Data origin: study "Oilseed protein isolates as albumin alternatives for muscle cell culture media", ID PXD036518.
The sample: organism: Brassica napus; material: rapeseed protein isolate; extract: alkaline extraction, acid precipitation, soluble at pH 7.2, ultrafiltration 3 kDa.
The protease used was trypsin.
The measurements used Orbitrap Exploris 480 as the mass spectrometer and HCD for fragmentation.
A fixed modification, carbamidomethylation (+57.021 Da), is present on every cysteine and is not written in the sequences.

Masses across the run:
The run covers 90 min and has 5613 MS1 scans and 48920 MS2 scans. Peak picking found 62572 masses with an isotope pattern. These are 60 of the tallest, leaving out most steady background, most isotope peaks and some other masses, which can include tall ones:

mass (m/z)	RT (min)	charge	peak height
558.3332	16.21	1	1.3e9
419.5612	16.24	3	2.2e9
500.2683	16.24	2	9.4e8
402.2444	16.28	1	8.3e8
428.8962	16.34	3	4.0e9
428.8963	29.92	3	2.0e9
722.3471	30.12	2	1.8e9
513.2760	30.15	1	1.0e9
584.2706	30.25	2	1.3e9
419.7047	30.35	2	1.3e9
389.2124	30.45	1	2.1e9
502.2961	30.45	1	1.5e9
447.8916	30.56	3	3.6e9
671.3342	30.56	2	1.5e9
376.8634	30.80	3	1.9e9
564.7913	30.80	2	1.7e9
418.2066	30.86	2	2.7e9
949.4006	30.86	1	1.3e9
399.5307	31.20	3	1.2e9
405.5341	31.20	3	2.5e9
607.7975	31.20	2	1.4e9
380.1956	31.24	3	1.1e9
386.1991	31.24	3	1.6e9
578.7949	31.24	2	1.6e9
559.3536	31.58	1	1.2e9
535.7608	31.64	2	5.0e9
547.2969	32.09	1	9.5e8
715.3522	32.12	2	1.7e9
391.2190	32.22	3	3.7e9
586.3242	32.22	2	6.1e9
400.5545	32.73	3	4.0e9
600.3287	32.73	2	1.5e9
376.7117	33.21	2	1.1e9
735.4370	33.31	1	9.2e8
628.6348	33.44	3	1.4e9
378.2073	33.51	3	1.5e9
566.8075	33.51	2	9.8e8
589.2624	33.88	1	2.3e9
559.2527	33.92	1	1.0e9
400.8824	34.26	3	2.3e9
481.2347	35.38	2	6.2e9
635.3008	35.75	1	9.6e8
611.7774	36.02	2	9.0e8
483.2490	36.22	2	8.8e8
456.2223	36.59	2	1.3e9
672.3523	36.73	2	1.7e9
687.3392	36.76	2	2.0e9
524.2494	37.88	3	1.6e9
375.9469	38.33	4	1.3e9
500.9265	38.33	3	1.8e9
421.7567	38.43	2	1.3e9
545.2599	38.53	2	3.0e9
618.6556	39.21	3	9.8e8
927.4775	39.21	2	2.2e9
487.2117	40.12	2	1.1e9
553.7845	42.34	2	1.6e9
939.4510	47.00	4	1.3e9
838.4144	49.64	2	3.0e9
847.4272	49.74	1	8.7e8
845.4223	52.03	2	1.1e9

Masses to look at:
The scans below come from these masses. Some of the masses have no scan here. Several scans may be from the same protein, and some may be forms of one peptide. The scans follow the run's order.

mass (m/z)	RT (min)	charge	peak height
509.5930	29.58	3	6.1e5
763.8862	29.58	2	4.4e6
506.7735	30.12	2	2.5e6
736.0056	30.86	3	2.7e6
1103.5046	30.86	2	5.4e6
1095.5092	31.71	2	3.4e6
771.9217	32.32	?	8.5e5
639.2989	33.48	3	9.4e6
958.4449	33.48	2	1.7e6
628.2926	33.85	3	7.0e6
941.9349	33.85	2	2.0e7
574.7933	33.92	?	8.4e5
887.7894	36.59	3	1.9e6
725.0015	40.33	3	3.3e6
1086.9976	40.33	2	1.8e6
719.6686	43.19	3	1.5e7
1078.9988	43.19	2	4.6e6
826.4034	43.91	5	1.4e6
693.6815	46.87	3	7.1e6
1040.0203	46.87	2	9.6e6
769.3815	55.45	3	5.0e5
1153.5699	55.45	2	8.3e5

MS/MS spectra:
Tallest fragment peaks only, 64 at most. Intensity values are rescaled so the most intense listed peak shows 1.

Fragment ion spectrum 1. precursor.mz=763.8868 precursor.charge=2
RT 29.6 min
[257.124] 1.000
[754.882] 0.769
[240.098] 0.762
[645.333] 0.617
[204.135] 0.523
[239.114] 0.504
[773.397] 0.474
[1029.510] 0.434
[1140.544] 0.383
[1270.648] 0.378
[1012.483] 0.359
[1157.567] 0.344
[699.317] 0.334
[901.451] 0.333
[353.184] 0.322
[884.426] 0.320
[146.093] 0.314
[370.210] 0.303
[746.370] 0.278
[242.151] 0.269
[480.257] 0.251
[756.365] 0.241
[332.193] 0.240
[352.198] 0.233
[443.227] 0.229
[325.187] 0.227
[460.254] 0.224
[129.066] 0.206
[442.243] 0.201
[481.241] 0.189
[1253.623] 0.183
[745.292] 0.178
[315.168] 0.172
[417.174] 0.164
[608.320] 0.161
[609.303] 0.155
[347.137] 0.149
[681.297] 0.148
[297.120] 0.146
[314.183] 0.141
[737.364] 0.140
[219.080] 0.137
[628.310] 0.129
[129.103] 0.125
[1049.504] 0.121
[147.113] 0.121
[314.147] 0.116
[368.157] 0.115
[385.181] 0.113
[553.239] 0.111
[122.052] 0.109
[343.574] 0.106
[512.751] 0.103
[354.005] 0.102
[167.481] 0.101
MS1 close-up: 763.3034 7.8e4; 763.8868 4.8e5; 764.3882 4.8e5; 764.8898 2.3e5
Identified fragments:
y1-H2O 129.103
y1 147.113
y2 204.135
b2-H2O 239.114
b2-NH3 240.098
QI internal 242.151
b2 257.124
QQG internal 314.147
y3-H2O 314.183
y3-NH3 315.168
y3 332.193
b3-H2O 352.198
b3-NH3 353.184
b3 370.210
QQQ internal 385.181
y4-H2O 442.243
y4-NH3 443.227
y4 460.254
b4-H2O 480.257
b4-NH3 481.241
b5-H2O 608.320
b5-NH3 609.303
y6-NH3 628.310
y6 645.333
b6-NH3 737.364
parent-H2O²⁺ 754.882
y7-NH3 756.365
y7 773.397
y8-NH3 884.426
y8 901.451
y9-NH3 1012.483
y9 1029.510
b9-H2O 1049.504
y10-NH3 1140.544
y10 1157.567
y11-NH3 1253.623
y11 1270.648
Peptide call: QQIQQQQGQQQGK, probability 99%
From: a variant or close relative of Napin (NAP1, P17333)

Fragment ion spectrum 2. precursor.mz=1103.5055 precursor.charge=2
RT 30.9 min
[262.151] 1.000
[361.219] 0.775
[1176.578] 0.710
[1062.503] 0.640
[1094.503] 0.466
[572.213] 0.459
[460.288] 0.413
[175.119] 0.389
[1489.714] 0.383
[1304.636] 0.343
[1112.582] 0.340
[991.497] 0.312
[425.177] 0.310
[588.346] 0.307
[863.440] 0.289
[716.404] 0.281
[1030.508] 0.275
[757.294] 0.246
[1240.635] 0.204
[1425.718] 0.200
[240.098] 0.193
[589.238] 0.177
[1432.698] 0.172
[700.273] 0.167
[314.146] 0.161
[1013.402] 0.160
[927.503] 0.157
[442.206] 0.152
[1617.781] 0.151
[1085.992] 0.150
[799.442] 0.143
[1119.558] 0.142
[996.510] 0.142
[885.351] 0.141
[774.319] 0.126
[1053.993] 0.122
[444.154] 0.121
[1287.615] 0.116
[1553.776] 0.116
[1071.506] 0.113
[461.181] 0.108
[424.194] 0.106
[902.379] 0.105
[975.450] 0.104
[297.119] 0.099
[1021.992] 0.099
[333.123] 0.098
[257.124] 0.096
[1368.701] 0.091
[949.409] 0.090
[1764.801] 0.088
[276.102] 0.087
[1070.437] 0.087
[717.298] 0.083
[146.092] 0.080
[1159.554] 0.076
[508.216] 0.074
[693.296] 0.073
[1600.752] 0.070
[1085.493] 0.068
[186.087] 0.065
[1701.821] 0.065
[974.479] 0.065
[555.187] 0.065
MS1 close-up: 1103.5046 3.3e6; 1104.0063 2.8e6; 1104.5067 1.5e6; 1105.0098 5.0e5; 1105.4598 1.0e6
Identified fragments:
y1 175.119
QG internal 186.087
b2-NH3 240.098
b2 257.124
y2 262.151
QM[Oxidation] internal 276.102
b3-NH3 297.119
b3 314.146
GQM[Oxidation] internal 333.123
y3 361.219
b4-H2O 424.194
b4-NH3 425.177
b4 442.206
y4 460.288
QGQM[Oxidation] internal 461.181
b5-NH3 572.213
y5 588.346
b5 589.238
b6-NH3 700.273
y6 716.404
b6 717.298
b7-NH3 757.294
b7 774.319
y7-CH4SO 799.442
y7 863.440
b8-NH3 885.351
b8 902.379
y8-CH4SO 927.503
y8-NH3 974.479
y17²⁺ 975.450
y8 991.497
b9-NH3 1013.402
b10-NH3 1070.437
parent-CH4SO²⁺ 1071.506
parent-H2O²⁺ 1094.503
y10-CH4SO 1112.582
y9 1119.558
y10-NH3 1159.554
y10 1176.578
y11-CH4SO 1240.635
y11-NH3 1287.615
y11 1304.636
y12-CH4SO 1368.701
y13-CH4SO 1425.718
y12 1432.698
y13 1489.714
y14-CH4SO 1553.776
y14-NH3 1600.752
y14 1617.781
y15 1764.801
Peptide call: QQGQM[Oxidation]QGQQGQQM[Oxidation]QQVVSR, probability 99%
From: a variant or close relative of Napin (NAP1, P17333)

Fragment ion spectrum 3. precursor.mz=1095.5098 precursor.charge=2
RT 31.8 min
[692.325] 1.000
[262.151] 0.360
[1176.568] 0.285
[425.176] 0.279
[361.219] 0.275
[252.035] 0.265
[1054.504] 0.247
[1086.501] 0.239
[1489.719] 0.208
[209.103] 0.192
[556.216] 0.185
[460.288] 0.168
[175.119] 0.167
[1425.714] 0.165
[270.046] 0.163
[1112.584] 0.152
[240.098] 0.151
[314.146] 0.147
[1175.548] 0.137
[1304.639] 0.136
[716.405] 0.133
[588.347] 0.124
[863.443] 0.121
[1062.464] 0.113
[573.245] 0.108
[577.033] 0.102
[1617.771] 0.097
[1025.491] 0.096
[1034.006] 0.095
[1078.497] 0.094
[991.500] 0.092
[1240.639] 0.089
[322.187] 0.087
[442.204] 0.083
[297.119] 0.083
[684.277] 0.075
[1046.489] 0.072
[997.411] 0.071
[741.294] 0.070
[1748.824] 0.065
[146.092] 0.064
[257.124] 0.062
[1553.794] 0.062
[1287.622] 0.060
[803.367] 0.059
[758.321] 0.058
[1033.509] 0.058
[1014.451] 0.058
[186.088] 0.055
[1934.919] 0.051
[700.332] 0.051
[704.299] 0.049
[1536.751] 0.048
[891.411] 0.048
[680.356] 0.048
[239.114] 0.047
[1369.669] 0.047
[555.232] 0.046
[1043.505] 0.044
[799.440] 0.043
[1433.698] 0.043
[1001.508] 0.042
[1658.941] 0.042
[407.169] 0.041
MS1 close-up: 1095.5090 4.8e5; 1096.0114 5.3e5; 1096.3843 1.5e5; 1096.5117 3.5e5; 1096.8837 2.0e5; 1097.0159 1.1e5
Compared with scan 2, the neutral mass is about 15.99 Da lighter. Shared peaks include scan 2's y5, y6, y7, y8, y10, y11, y13 and y14. Moved by the same mass: that scan's b5 to 573.245, b7 to 758.321, y15 to 1748.824.
Identified fragments:
y1 175.119
QG internal 186.088
b2-H2O 239.114
b2-NH3 240.098
b2 257.124
y2 262.151
b3-NH3 297.119
b3 314.146
y3 361.219
b4-NH3 425.176
b4 442.204
y4 460.288
b5-H2O 555.232
b5-NH3 556.216
b5 573.245
y5 588.347
b6-NH3 684.277
y6 716.405
b7-NH3 741.294
b7 758.321
y7-CH4SO 799.440
y7 863.443
y8 991.500
b9-NH3 997.411
b9 1014.451
parent-H2O²⁺ 1086.501
y10-CH4SO 1112.584
y10 1176.568
y11-CH4SO 1240.639
y11 1304.639
y13-CH4SO 1425.714
y13 1489.719
y14 1617.771
y15 1748.824
Peptide call: QQGQMQGQQGQQM[Oxidation]QQVVSR, probability 99%
From: a variant or close relative of Napin (NAP1, P17333)

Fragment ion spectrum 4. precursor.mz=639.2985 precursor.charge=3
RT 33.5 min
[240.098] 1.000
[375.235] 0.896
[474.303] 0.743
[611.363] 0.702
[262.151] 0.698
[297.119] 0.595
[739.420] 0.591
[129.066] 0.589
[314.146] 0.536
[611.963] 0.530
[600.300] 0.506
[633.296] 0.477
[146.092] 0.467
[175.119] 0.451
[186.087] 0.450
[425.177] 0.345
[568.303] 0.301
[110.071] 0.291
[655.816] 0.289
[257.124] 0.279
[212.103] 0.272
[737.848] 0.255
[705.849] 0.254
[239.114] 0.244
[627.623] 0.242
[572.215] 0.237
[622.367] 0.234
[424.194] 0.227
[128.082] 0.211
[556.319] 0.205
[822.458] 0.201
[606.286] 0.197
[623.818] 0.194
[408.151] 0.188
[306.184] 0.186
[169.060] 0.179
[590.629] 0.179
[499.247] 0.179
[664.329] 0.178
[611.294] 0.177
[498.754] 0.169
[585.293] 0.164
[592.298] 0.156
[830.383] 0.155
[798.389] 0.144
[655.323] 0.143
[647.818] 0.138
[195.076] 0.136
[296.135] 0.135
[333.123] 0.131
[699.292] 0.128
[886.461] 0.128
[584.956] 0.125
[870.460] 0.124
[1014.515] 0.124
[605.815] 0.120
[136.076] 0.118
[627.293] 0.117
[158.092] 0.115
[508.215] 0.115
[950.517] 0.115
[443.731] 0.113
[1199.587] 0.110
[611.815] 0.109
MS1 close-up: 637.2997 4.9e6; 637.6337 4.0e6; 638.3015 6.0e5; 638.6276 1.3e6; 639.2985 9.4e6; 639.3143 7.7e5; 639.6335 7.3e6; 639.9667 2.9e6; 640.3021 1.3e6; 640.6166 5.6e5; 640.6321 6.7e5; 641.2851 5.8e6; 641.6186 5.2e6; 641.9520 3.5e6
Identified fragments:
Imm-H 110.071
y1-NH3 158.092
y1 175.119
QG internal 186.087
b2-H2O 239.114
b2-NH3 240.098
b2 257.124
y2 262.151
b3-H2O 296.135
b3-NH3 297.119
y5²⁺ 306.184
b3 314.146
GQM[Oxidation] internal 333.123
y3 375.235
b4-H2O 424.194
b4-NH3 425.177
y7²⁺ 443.731
y4 474.303
y8-H2O²⁺ 498.754
y8-NH3²⁺ 499.247
y10-CH4SO²⁺ 568.303
b5-NH3 572.215
y10²⁺ 600.300
y5 611.363
parent-H2O³⁺ 633.296
y11-H2O²⁺ 655.323
y11-NH3²⁺ 655.816
y11²⁺ 664.329
b6-H2O 699.292
y12-CH4SO²⁺ 705.849
y12²⁺ 737.848
y6 739.420
y14-CH4SO²⁺ 798.389
y7-CH4SO 822.458
y14²⁺ 830.383
y7 886.461
y8-CH4SO 950.517
y8 1014.515
y10 1199.587
Peptide call: QQGQM[Oxidation]QGQQM[Oxidation]QHVISR, probability 99%
From: a variant or close relative of Napin (NAP1, P17333)

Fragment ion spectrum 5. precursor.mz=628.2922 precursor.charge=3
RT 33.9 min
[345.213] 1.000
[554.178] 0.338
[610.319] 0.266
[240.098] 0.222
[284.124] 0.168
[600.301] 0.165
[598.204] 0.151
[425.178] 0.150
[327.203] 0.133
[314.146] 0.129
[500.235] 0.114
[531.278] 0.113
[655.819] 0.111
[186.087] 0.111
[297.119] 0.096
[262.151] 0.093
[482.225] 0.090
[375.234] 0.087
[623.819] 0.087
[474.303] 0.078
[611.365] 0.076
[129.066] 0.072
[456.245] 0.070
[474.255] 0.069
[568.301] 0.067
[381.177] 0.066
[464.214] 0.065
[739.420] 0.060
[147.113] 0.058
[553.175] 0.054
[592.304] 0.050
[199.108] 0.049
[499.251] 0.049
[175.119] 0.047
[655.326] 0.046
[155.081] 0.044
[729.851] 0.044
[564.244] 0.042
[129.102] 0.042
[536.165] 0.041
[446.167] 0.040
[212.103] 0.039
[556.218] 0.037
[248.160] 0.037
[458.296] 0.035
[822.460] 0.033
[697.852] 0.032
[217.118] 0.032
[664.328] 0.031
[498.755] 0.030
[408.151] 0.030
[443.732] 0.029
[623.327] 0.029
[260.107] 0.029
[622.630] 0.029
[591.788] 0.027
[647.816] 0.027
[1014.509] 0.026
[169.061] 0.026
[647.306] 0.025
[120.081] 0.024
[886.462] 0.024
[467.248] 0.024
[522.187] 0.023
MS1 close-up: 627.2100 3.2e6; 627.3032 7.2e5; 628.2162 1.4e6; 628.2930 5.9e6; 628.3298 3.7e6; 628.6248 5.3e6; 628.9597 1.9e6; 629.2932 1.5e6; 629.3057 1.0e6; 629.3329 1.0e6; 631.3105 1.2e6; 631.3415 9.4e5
Against scan 4, the neutral mass is about 33.02 Da lighter. Shared peaks include scan 4's y4, y5, y6, y7, y7²⁺, y8, y10²⁺ and y11²⁺.
Identified fragments:
y1 175.119
a2 212.103
b2 240.098
y2 262.151
b3 297.119
QGQ internal 314.146
y3 375.234
b4-NH3 408.151
b4 425.178
y7²⁺ 443.732
y4 474.303
y8-H2O²⁺ 498.755
y8-NH3²⁺ 499.251
b5 556.218
y10-CH4SO²⁺ 568.301
y10-NH3²⁺ 591.788
y10²⁺ 600.301
y5 611.365
y11-H2O²⁺ 655.326
y11-NH3²⁺ 655.819
y11²⁺ 664.328
y12-CH4SO²⁺ 697.852
y12²⁺ 729.851
y6 739.420
y7-CH4SO 822.460
y7 886.462
y8 1014.509
Peptide call: [Gln->pyro-Glu]-QQGQMQGQQM[Oxidation]QHVISR, probability 99%
From: a variant or close relative of Napin (NAP1, P17333)

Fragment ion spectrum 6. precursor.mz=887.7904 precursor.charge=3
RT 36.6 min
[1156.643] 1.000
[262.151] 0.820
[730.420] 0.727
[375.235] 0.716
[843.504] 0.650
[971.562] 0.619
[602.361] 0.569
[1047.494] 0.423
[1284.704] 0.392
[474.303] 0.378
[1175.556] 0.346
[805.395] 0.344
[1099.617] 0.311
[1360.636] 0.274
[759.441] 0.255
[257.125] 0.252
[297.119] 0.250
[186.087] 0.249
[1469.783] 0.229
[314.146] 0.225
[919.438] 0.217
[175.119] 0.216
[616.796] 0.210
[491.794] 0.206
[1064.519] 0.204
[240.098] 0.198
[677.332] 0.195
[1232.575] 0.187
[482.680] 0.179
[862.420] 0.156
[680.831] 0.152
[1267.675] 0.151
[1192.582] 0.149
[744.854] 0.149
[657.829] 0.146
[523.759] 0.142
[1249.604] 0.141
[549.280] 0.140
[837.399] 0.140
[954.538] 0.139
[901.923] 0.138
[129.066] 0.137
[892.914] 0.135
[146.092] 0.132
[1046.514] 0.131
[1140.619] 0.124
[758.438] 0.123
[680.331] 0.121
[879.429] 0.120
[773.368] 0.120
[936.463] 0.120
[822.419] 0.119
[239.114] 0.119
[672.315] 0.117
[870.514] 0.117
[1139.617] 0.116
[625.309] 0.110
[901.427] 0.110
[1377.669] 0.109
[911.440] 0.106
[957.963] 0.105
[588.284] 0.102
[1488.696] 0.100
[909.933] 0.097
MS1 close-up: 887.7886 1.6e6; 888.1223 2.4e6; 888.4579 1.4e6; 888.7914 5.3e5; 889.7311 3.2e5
Identified fragments:
y1 175.119
QG internal 186.087
b2 240.098
QQ internal 257.125
y2 262.151
QQG internal 314.146
y3 375.235
y4 474.303
b9-H2O²⁺ 523.759
b10-NH3²⁺ 588.284
y5 602.361
b11-NH3²⁺ 616.796
b11²⁺ 625.309
b12-H2O²⁺ 680.331
b12-H2O²⁺ 13C 680.831
y6 730.420
b13-NH3²⁺ 744.854
b14-NH3²⁺ 773.368
y7 843.504
b16-NH3²⁺ 901.427
b16-NH3²⁺ 13C 901.923
b16²⁺ 909.933
b8-NH3 919.438
b8 936.463
y8-NH3 954.538
b17-NH3²⁺ 957.963
y8 971.562
b9-H2O 1046.514
b9-NH3 1047.494
b9 1064.519
y9 1099.617
y10-NH3 1139.617
y10-NH3 13C 1140.619
y10 1156.643
b10-NH3 1175.556
b10 1192.582
b11-NH3 1232.575
b11 1249.604
y11-NH3 1267.675
y11 1284.704
b12-NH3 1360.636
b12 1377.669
y13 1469.783
b13-NH3 1488.696
Peptide call: [Gln->pyro-Glu]-QQVRQQGQQQGQQGQQLQQVISR, probability 99%
From: a variant or close relative of Napin (NAP1, P17333)

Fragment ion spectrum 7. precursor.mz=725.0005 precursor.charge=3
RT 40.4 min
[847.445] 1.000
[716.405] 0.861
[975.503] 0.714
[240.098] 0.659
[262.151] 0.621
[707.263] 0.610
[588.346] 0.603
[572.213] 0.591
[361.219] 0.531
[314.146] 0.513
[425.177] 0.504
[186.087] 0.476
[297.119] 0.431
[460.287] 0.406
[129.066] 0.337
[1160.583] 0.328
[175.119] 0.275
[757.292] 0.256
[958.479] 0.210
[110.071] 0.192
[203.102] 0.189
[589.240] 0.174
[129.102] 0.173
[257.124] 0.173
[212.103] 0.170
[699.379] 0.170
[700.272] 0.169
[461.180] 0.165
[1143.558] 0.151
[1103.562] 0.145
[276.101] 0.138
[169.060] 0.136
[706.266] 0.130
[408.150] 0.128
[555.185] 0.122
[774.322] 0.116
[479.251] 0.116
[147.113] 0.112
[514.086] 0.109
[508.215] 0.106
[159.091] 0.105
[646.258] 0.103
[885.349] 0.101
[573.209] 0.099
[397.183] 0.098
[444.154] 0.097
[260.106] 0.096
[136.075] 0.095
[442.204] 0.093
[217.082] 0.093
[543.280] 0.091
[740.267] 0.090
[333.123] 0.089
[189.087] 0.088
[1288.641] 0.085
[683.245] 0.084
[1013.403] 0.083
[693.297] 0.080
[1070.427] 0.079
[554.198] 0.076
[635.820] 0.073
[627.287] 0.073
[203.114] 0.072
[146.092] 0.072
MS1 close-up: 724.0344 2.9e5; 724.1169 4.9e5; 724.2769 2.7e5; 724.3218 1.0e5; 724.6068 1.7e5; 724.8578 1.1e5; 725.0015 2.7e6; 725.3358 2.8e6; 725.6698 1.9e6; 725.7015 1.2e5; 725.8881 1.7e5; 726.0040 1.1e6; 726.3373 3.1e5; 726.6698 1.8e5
Against scan 3, this peptide measures about 17.03 Da lighter. Recurring here: that scan's y1, y2, y3, y4, y5 and y6. Moved by the same mass: scan 3's b2 to 240.098, b3 to 297.119, b4 to 425.177.
Identified fragments:
y1 175.119
QG internal 186.087
a2 212.103
b2 240.098
QQ internal 257.124
QM internal 260.106
y2 262.151
QM[Oxidation] internal 276.101
b3 297.119
QGQ internal 314.146
GQM[Oxidation] internal 333.123
y3 361.219
a4 397.183
b4-NH3 408.150
b4 425.177
QGQQ internal 442.204
y4 460.287
QGQM[Oxidation] internal 461.180
y8-H2O²⁺ 479.251
b5-CH4SO 508.215
y9-H2O²⁺ 543.280
b5-H2O 554.198
b5-NH3 555.185
b5 572.213
y5 588.346
y11-H2O²⁺ 635.820
b6-NH3 683.245
b7-CH4SO 693.297
y6-NH3 699.379
b6 700.272
y6 716.405
b7-NH3 740.267
b7 757.292
y7 847.445
b8 885.349
y8-NH3 958.479
y8 975.503
b9 1013.403
b10 1070.427
y9 1103.562
y10-NH3 1143.558
y10 1160.583
y11 1288.641
Peptide call: [Gln->pyro-Glu]-QQGQM[Oxidation]QGQQGQQMQQVVSR, probability 99%
From: a variant or close relative of Napin (NAP1, P17333)

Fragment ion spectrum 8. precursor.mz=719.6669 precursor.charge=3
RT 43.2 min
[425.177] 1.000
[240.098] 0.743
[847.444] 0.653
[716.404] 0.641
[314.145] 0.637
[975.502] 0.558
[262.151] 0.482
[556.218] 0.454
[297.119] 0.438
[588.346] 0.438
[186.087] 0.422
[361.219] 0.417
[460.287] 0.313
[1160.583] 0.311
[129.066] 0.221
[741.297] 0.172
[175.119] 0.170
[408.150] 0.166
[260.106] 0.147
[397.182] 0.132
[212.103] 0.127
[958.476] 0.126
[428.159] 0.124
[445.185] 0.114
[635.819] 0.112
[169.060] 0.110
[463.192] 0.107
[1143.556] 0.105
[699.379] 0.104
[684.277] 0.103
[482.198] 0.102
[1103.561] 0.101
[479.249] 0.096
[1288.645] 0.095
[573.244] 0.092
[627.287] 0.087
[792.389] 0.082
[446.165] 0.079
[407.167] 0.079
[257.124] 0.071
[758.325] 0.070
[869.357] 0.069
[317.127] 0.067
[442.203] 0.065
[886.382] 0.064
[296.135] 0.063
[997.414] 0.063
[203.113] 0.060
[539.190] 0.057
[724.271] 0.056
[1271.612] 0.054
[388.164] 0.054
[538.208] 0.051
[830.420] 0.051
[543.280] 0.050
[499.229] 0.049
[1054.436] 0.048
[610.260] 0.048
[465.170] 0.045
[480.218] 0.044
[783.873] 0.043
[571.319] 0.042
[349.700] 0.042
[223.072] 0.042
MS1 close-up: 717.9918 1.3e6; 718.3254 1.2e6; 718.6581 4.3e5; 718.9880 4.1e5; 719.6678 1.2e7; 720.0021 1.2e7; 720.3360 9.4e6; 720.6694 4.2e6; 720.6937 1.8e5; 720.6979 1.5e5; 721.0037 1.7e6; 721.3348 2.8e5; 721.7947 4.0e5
Against scan 7, the neutral mass is about 16.00 Da lighter. The peaks in common include scan 7's y4, y5, y6, y7, y8, y9, y10 and y11. Shifted by that mass: that scan's b5 to 556.218, b6 to 684.277, b7 to 741.297, b8 to 869.357, b9 to 997.414.
Identified fragments:
y1 175.119
QG internal 186.087
a2 212.103
b2-NH3 223.072
b2 240.098
QQ internal 257.124
QM internal 260.106
y2 262.151
b3 297.119
QGQ internal 314.145
GQM internal 317.127
y6-H2O²⁺ 349.700
y3 361.219
QMQ internal 388.164
a4 397.182
b4-H2O 407.167
b4-NH3 408.150
b4 425.177
QGQQ internal 442.203
QGQM internal 445.185
y4 460.287
y8-H2O²⁺ 479.249
b5-H2O 538.208
b5-NH3 539.190
y9-H2O²⁺ 543.280
b5 556.218
y5-NH3 571.319
y5 588.346
y11-H2O²⁺ 635.819
b6 684.277
y6-NH3 699.379
y6 716.404
b7-NH3 724.271
b7 741.297
y14-H2O²⁺ 792.389
y7-NH3 830.420
y7 847.444
b8 869.357
y8-NH3 958.476
y8 975.502
b9 997.414
b10 1054.436
y9 1103.561
y10-NH3 1143.556
y10 1160.583
y11-NH3 1271.612
y11 1288.645
Peptide call: [Gln->pyro-Glu]-QQGQMQGQQGQQMQQVVSR, probability 99%
From: a variant or close relative of Napin (NAP1, P17333)

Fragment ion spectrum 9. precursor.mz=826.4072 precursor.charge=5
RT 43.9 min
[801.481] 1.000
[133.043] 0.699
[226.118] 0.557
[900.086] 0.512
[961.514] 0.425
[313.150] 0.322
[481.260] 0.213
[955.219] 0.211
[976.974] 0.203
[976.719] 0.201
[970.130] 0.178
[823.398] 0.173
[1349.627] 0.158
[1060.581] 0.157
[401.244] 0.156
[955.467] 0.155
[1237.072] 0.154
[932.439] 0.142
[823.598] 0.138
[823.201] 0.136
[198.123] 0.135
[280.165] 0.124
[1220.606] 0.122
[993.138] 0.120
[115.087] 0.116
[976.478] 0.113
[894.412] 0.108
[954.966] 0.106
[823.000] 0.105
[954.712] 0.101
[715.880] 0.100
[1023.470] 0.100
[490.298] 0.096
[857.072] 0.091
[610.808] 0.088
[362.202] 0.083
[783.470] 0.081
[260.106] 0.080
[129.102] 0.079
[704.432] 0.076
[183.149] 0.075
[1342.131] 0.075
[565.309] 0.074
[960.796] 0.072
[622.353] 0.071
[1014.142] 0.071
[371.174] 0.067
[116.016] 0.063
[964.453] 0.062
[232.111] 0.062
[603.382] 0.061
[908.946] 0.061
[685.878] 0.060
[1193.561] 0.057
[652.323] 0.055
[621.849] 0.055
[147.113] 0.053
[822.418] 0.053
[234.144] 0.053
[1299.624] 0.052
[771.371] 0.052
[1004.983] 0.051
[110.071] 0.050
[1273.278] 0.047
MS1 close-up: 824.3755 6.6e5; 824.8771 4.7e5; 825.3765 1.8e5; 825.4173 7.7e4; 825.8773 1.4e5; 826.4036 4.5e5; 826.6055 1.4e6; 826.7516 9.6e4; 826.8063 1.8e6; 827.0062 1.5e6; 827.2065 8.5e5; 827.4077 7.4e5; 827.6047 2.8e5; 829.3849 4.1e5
Identified fragments:
Imm-H 110.071
y1-H2O 129.102
Imm-C(cam) 133.043
y1 147.113
a2 198.123
b2 226.118
CV-CO internal 232.111
y2 234.144
CV internal 260.106
b3 313.150
y4 362.202
PLC internal 371.174
y8²⁺ 401.244
y9²⁺ 481.260
y5 490.298
b10²⁺ 565.309
y6 603.382
y11²⁺ 610.808
b11²⁺ 621.849
b11²⁺ 13C 622.353
b12²⁺ 685.878
y7 704.432
y13²⁺ 715.880
b19³⁺ 771.371
y8-H2O 783.470
y8 801.481
b7 822.418
parent-NH3⁵⁺ 823.000
parent-NH3⁵⁺ 13C 823.201
parent-NH3⁵⁺ 13C2 823.398
parent-NH3⁵⁺ 13C3 823.598
b21³⁺ 857.072
b22³⁺ 900.086
y16²⁺ 908.946
b23³⁺ 932.439
y9 961.514
b24³⁺ 970.130
b25³⁺ 1023.470
y10 1060.581
y11 1220.606
b22²⁺ 1349.627
Peptide call: PQSPQQRPPLLQQCCNELHQEEPLCVCPTLKGASK, probability 99%
From: a variant or close relative of Napin (NAP1, P17333)

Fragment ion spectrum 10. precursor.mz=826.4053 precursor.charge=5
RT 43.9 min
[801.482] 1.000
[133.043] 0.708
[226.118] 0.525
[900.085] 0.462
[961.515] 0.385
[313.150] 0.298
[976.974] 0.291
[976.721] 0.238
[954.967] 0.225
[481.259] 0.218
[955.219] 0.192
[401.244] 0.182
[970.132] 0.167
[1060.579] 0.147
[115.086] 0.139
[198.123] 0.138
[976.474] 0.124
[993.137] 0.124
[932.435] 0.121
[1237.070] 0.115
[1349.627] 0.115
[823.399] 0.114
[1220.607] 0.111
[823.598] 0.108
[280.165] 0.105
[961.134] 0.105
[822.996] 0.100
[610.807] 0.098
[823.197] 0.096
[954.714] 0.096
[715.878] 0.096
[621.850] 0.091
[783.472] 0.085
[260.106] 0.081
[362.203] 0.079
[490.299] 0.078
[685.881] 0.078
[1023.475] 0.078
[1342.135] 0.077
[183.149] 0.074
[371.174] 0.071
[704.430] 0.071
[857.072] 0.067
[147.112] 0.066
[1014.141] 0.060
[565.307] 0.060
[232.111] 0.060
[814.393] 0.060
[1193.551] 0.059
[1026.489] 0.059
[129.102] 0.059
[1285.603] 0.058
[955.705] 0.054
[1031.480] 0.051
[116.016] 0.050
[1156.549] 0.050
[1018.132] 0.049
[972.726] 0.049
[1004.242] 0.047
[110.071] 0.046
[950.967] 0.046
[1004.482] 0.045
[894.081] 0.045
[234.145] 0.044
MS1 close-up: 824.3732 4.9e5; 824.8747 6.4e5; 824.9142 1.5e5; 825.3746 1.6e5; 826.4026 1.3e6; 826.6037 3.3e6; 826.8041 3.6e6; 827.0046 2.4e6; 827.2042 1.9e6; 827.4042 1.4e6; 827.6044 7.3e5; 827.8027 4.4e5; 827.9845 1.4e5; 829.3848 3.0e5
Same precursor as scan 9 and at about the same time. Shared peaks include scan 9's y8, y8²⁺, y9, y9²⁺, y10, y11, y11²⁺ and y13²⁺.
Identified fragments:
Imm-H 110.071
y1-H2O 129.102
Imm-C(cam) 133.043
y1 147.112
a2 198.123
b2 226.118
CV-CO internal 232.111
y2 234.145
CV internal 260.106
b3 313.150
y4 362.203
PLC internal 371.174
y8²⁺ 401.244
y9²⁺ 481.259
y5 490.299
b10²⁺ 565.307
y11²⁺ 610.807
b11²⁺ 621.850
b12²⁺ 685.881
y7 704.430
y13²⁺ 715.878
y8-H2O 783.472
y8 801.482
parent-NH3⁵⁺ 822.996
parent-NH3⁵⁺ 13C 823.197
parent-NH3⁵⁺ 13C2 823.399
parent-NH3⁵⁺ 13C3 823.598
b21³⁺ 857.072
b22³⁺ 900.085
b23³⁺ 932.435
y9 961.515
b24³⁺ 970.132
b25³⁺ 1023.475
b17²⁺ 1031.480
y10 1060.579
b19²⁺ 1156.549
y11 1220.607
b22²⁺ 1349.627
Peptide call: PQSPQQRPPLLQQCCNELHQEEPLCVCPTLKGASK, probability 99%
From: a variant or close relative of Napin (NAP1, P17333)

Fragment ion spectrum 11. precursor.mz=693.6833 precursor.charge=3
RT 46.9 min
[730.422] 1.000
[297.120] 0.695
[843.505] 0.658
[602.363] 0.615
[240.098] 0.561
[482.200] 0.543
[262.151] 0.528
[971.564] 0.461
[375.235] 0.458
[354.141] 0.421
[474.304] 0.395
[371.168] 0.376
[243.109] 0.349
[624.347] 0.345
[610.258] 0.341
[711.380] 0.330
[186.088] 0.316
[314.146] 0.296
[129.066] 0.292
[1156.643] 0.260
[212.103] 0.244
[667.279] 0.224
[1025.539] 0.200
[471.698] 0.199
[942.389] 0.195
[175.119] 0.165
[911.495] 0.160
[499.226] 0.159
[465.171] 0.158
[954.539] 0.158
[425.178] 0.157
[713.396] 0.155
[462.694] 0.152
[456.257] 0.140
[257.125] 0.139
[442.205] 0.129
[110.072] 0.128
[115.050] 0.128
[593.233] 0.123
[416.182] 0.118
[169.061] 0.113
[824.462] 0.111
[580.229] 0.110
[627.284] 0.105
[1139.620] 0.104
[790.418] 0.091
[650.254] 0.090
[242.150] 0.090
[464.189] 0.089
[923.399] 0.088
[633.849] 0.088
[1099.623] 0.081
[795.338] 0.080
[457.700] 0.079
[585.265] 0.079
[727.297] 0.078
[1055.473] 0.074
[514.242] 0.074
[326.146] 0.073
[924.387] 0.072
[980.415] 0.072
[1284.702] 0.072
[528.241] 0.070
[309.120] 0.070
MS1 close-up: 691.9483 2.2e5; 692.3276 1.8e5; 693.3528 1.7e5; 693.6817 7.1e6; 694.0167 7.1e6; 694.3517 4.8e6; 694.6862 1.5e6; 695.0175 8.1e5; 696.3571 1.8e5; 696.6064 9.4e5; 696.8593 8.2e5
Identified fragments:
GG internal 115.050
y1 175.119
QG internal 186.088
a2 212.103
b2 240.098
QL internal 242.150
QGG internal 243.109
QQ internal 257.125
y2 262.151
b3 297.120
GQQ internal 314.146
a4 326.146
b4 354.141
QGGQ internal 371.168
y3 375.235
QQGQ internal 442.205
b5-H2O 464.189
b5-NH3 465.171
y4 474.304
b5 482.200
b6-NH3 593.233
y5 602.363
b6 610.258
y11-H2O²⁺ 633.849
b7-NH3 650.254
b7 667.279
y6-NH3 713.396
y6 730.422
y14-H2O²⁺ 790.418
b8 795.338
y7 843.505
b9 923.399
y8-NH3 954.539
y8 971.564
b10 980.415
y9 1099.623
y10-NH3 1139.620
y10 1156.643
y11 1284.702
Peptide call: [Gln->pyro-Glu]-QQGGQQGQQGQQLQQVISR, probability 99%
From: a variant or close relative of Napin (NAP1, P17333)

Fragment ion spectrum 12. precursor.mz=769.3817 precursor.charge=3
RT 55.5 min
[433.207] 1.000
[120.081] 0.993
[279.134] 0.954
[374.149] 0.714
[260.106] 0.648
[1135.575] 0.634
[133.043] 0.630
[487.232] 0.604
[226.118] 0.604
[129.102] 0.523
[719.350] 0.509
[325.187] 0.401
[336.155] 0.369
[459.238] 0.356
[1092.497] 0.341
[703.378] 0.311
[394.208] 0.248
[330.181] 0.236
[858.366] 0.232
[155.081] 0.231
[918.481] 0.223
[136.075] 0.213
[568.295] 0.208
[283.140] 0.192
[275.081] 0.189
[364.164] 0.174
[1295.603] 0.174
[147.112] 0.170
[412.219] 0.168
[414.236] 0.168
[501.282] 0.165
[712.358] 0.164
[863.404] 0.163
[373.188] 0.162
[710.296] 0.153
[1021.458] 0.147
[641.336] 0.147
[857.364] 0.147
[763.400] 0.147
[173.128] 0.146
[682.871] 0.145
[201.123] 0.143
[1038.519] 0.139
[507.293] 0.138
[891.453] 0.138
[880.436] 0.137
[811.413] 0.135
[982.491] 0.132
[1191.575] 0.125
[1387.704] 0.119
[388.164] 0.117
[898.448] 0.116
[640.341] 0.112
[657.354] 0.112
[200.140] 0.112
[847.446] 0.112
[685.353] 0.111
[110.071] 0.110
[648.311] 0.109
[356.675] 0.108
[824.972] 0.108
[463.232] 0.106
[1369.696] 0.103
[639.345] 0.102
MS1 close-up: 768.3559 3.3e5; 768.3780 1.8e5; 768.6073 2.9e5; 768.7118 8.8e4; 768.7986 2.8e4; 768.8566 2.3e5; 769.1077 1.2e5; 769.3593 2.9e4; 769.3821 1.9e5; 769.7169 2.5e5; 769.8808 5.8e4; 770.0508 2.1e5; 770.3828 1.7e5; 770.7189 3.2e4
Identified fragments:
Imm-F 120.081
Imm-C(cam) 133.043
Imm-Y 136.075
PG internal 155.081
SI-CO internal 173.128
SI internal 201.123
PQ internal 226.118
b2 260.106
CN internal 275.081
y2 279.134
NIP internal 325.187
y3 336.155
PFQ internal 373.188
b3 374.149
CNI internal 388.164
PQVS internal 412.219
y4 433.207
a4 459.238
b4 487.232
PFQK internal 501.282
y10²⁺ 568.295
y11²⁺ 648.311
PFQKTT internal 703.378
y7 763.400
b7 811.413
b8-H2O 880.436
y8 891.453
b8 898.448
y9 1038.519
y10 1135.575
y11 1295.603
Peptide call: VCNIPQVSICPFQKTTPGPY, probability 99%
From: a variant or close relative of Napin (NAP1, P17333)
Likely co-fragmented peptide: QKGTEIPGTGEYDKFFEDGIFSCVGCK [z=4] - y1 147.112, y3 364.164, y4 463.232, b6 657.354, y6 710.296, y7 857.364

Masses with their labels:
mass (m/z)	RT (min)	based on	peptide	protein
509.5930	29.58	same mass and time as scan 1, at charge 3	QQIQQQQGQQQGK	a variant or close relative of NAP1
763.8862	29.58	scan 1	QQIQQQQGQQQGK	a variant or close relative of NAP1
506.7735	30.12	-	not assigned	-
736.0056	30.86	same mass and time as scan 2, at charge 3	QQGQM[Oxidation]QGQQGQQM[Oxidation]QQVVSR	a variant or close relative of NAP1
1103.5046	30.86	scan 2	QQGQM[Oxidation]QGQQGQQM[Oxidation]QQVVSR	a variant or close relative of NAP1
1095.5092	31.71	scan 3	QQGQMQGQQGQQM[Oxidation]QQVVSR	a variant or close relative of NAP1
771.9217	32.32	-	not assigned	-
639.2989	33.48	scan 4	QQGQM[Oxidation]QGQQM[Oxidation]QHVISR	a variant or close relative of NAP1
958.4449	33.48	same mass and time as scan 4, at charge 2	QQGQM[Oxidation]QGQQM[Oxidation]QHVISR	a variant or close relative of NAP1
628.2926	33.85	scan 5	[Gln->pyro-Glu]-QQGQMQGQQM[Oxidation]QHVISR	a variant or close relative of NAP1
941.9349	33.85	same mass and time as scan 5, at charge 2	[Gln->pyro-Glu]-QQGQMQGQQM[Oxidation]QHVISR	a variant or close relative of NAP1
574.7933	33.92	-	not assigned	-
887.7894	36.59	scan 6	[Gln->pyro-Glu]-QQVRQQGQQQGQQGQQLQQVISR	a variant or close relative of NAP1
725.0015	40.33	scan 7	[Gln->pyro-Glu]-QQGQM[Oxidation]QGQQGQQMQQVVSR	a variant or close relative of NAP1
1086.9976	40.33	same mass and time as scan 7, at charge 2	[Gln->pyro-Glu]-QQGQM[Oxidation]QGQQGQQMQQVVSR	a variant or close relative of NAP1
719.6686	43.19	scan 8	[Gln->pyro-Glu]-QQGQMQGQQGQQMQQVVSR	a variant or close relative of NAP1
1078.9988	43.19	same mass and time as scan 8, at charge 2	[Gln->pyro-Glu]-QQGQMQGQQGQQMQQVVSR	a variant or close relative of NAP1
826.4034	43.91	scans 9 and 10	PQSPQQRPPLLQQCCNELHQEEPLCVCPTLKGASK	a variant or close relative of NAP1
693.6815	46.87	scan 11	[Gln->pyro-Glu]-QQGGQQGQQGQQLQQVISR	a variant or close relative of NAP1
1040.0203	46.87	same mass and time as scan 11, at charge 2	[Gln->pyro-Glu]-QQGGQQGQQGQQLQQVISR	a variant or close relative of NAP1
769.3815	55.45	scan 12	VCNIPQVSICPFQKTTPGPY	a variant or close relative of NAP1
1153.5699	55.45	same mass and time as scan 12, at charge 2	VCNIPQVSICPFQKTTPGPY	a variant or close relative of NAP1

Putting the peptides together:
- Scans 1, 2, 3, 4, 5, 6, 7, 8, 9, 10, 11 and 12: 7 peptides of Napin (NAP1, P17333) or of its close relatives.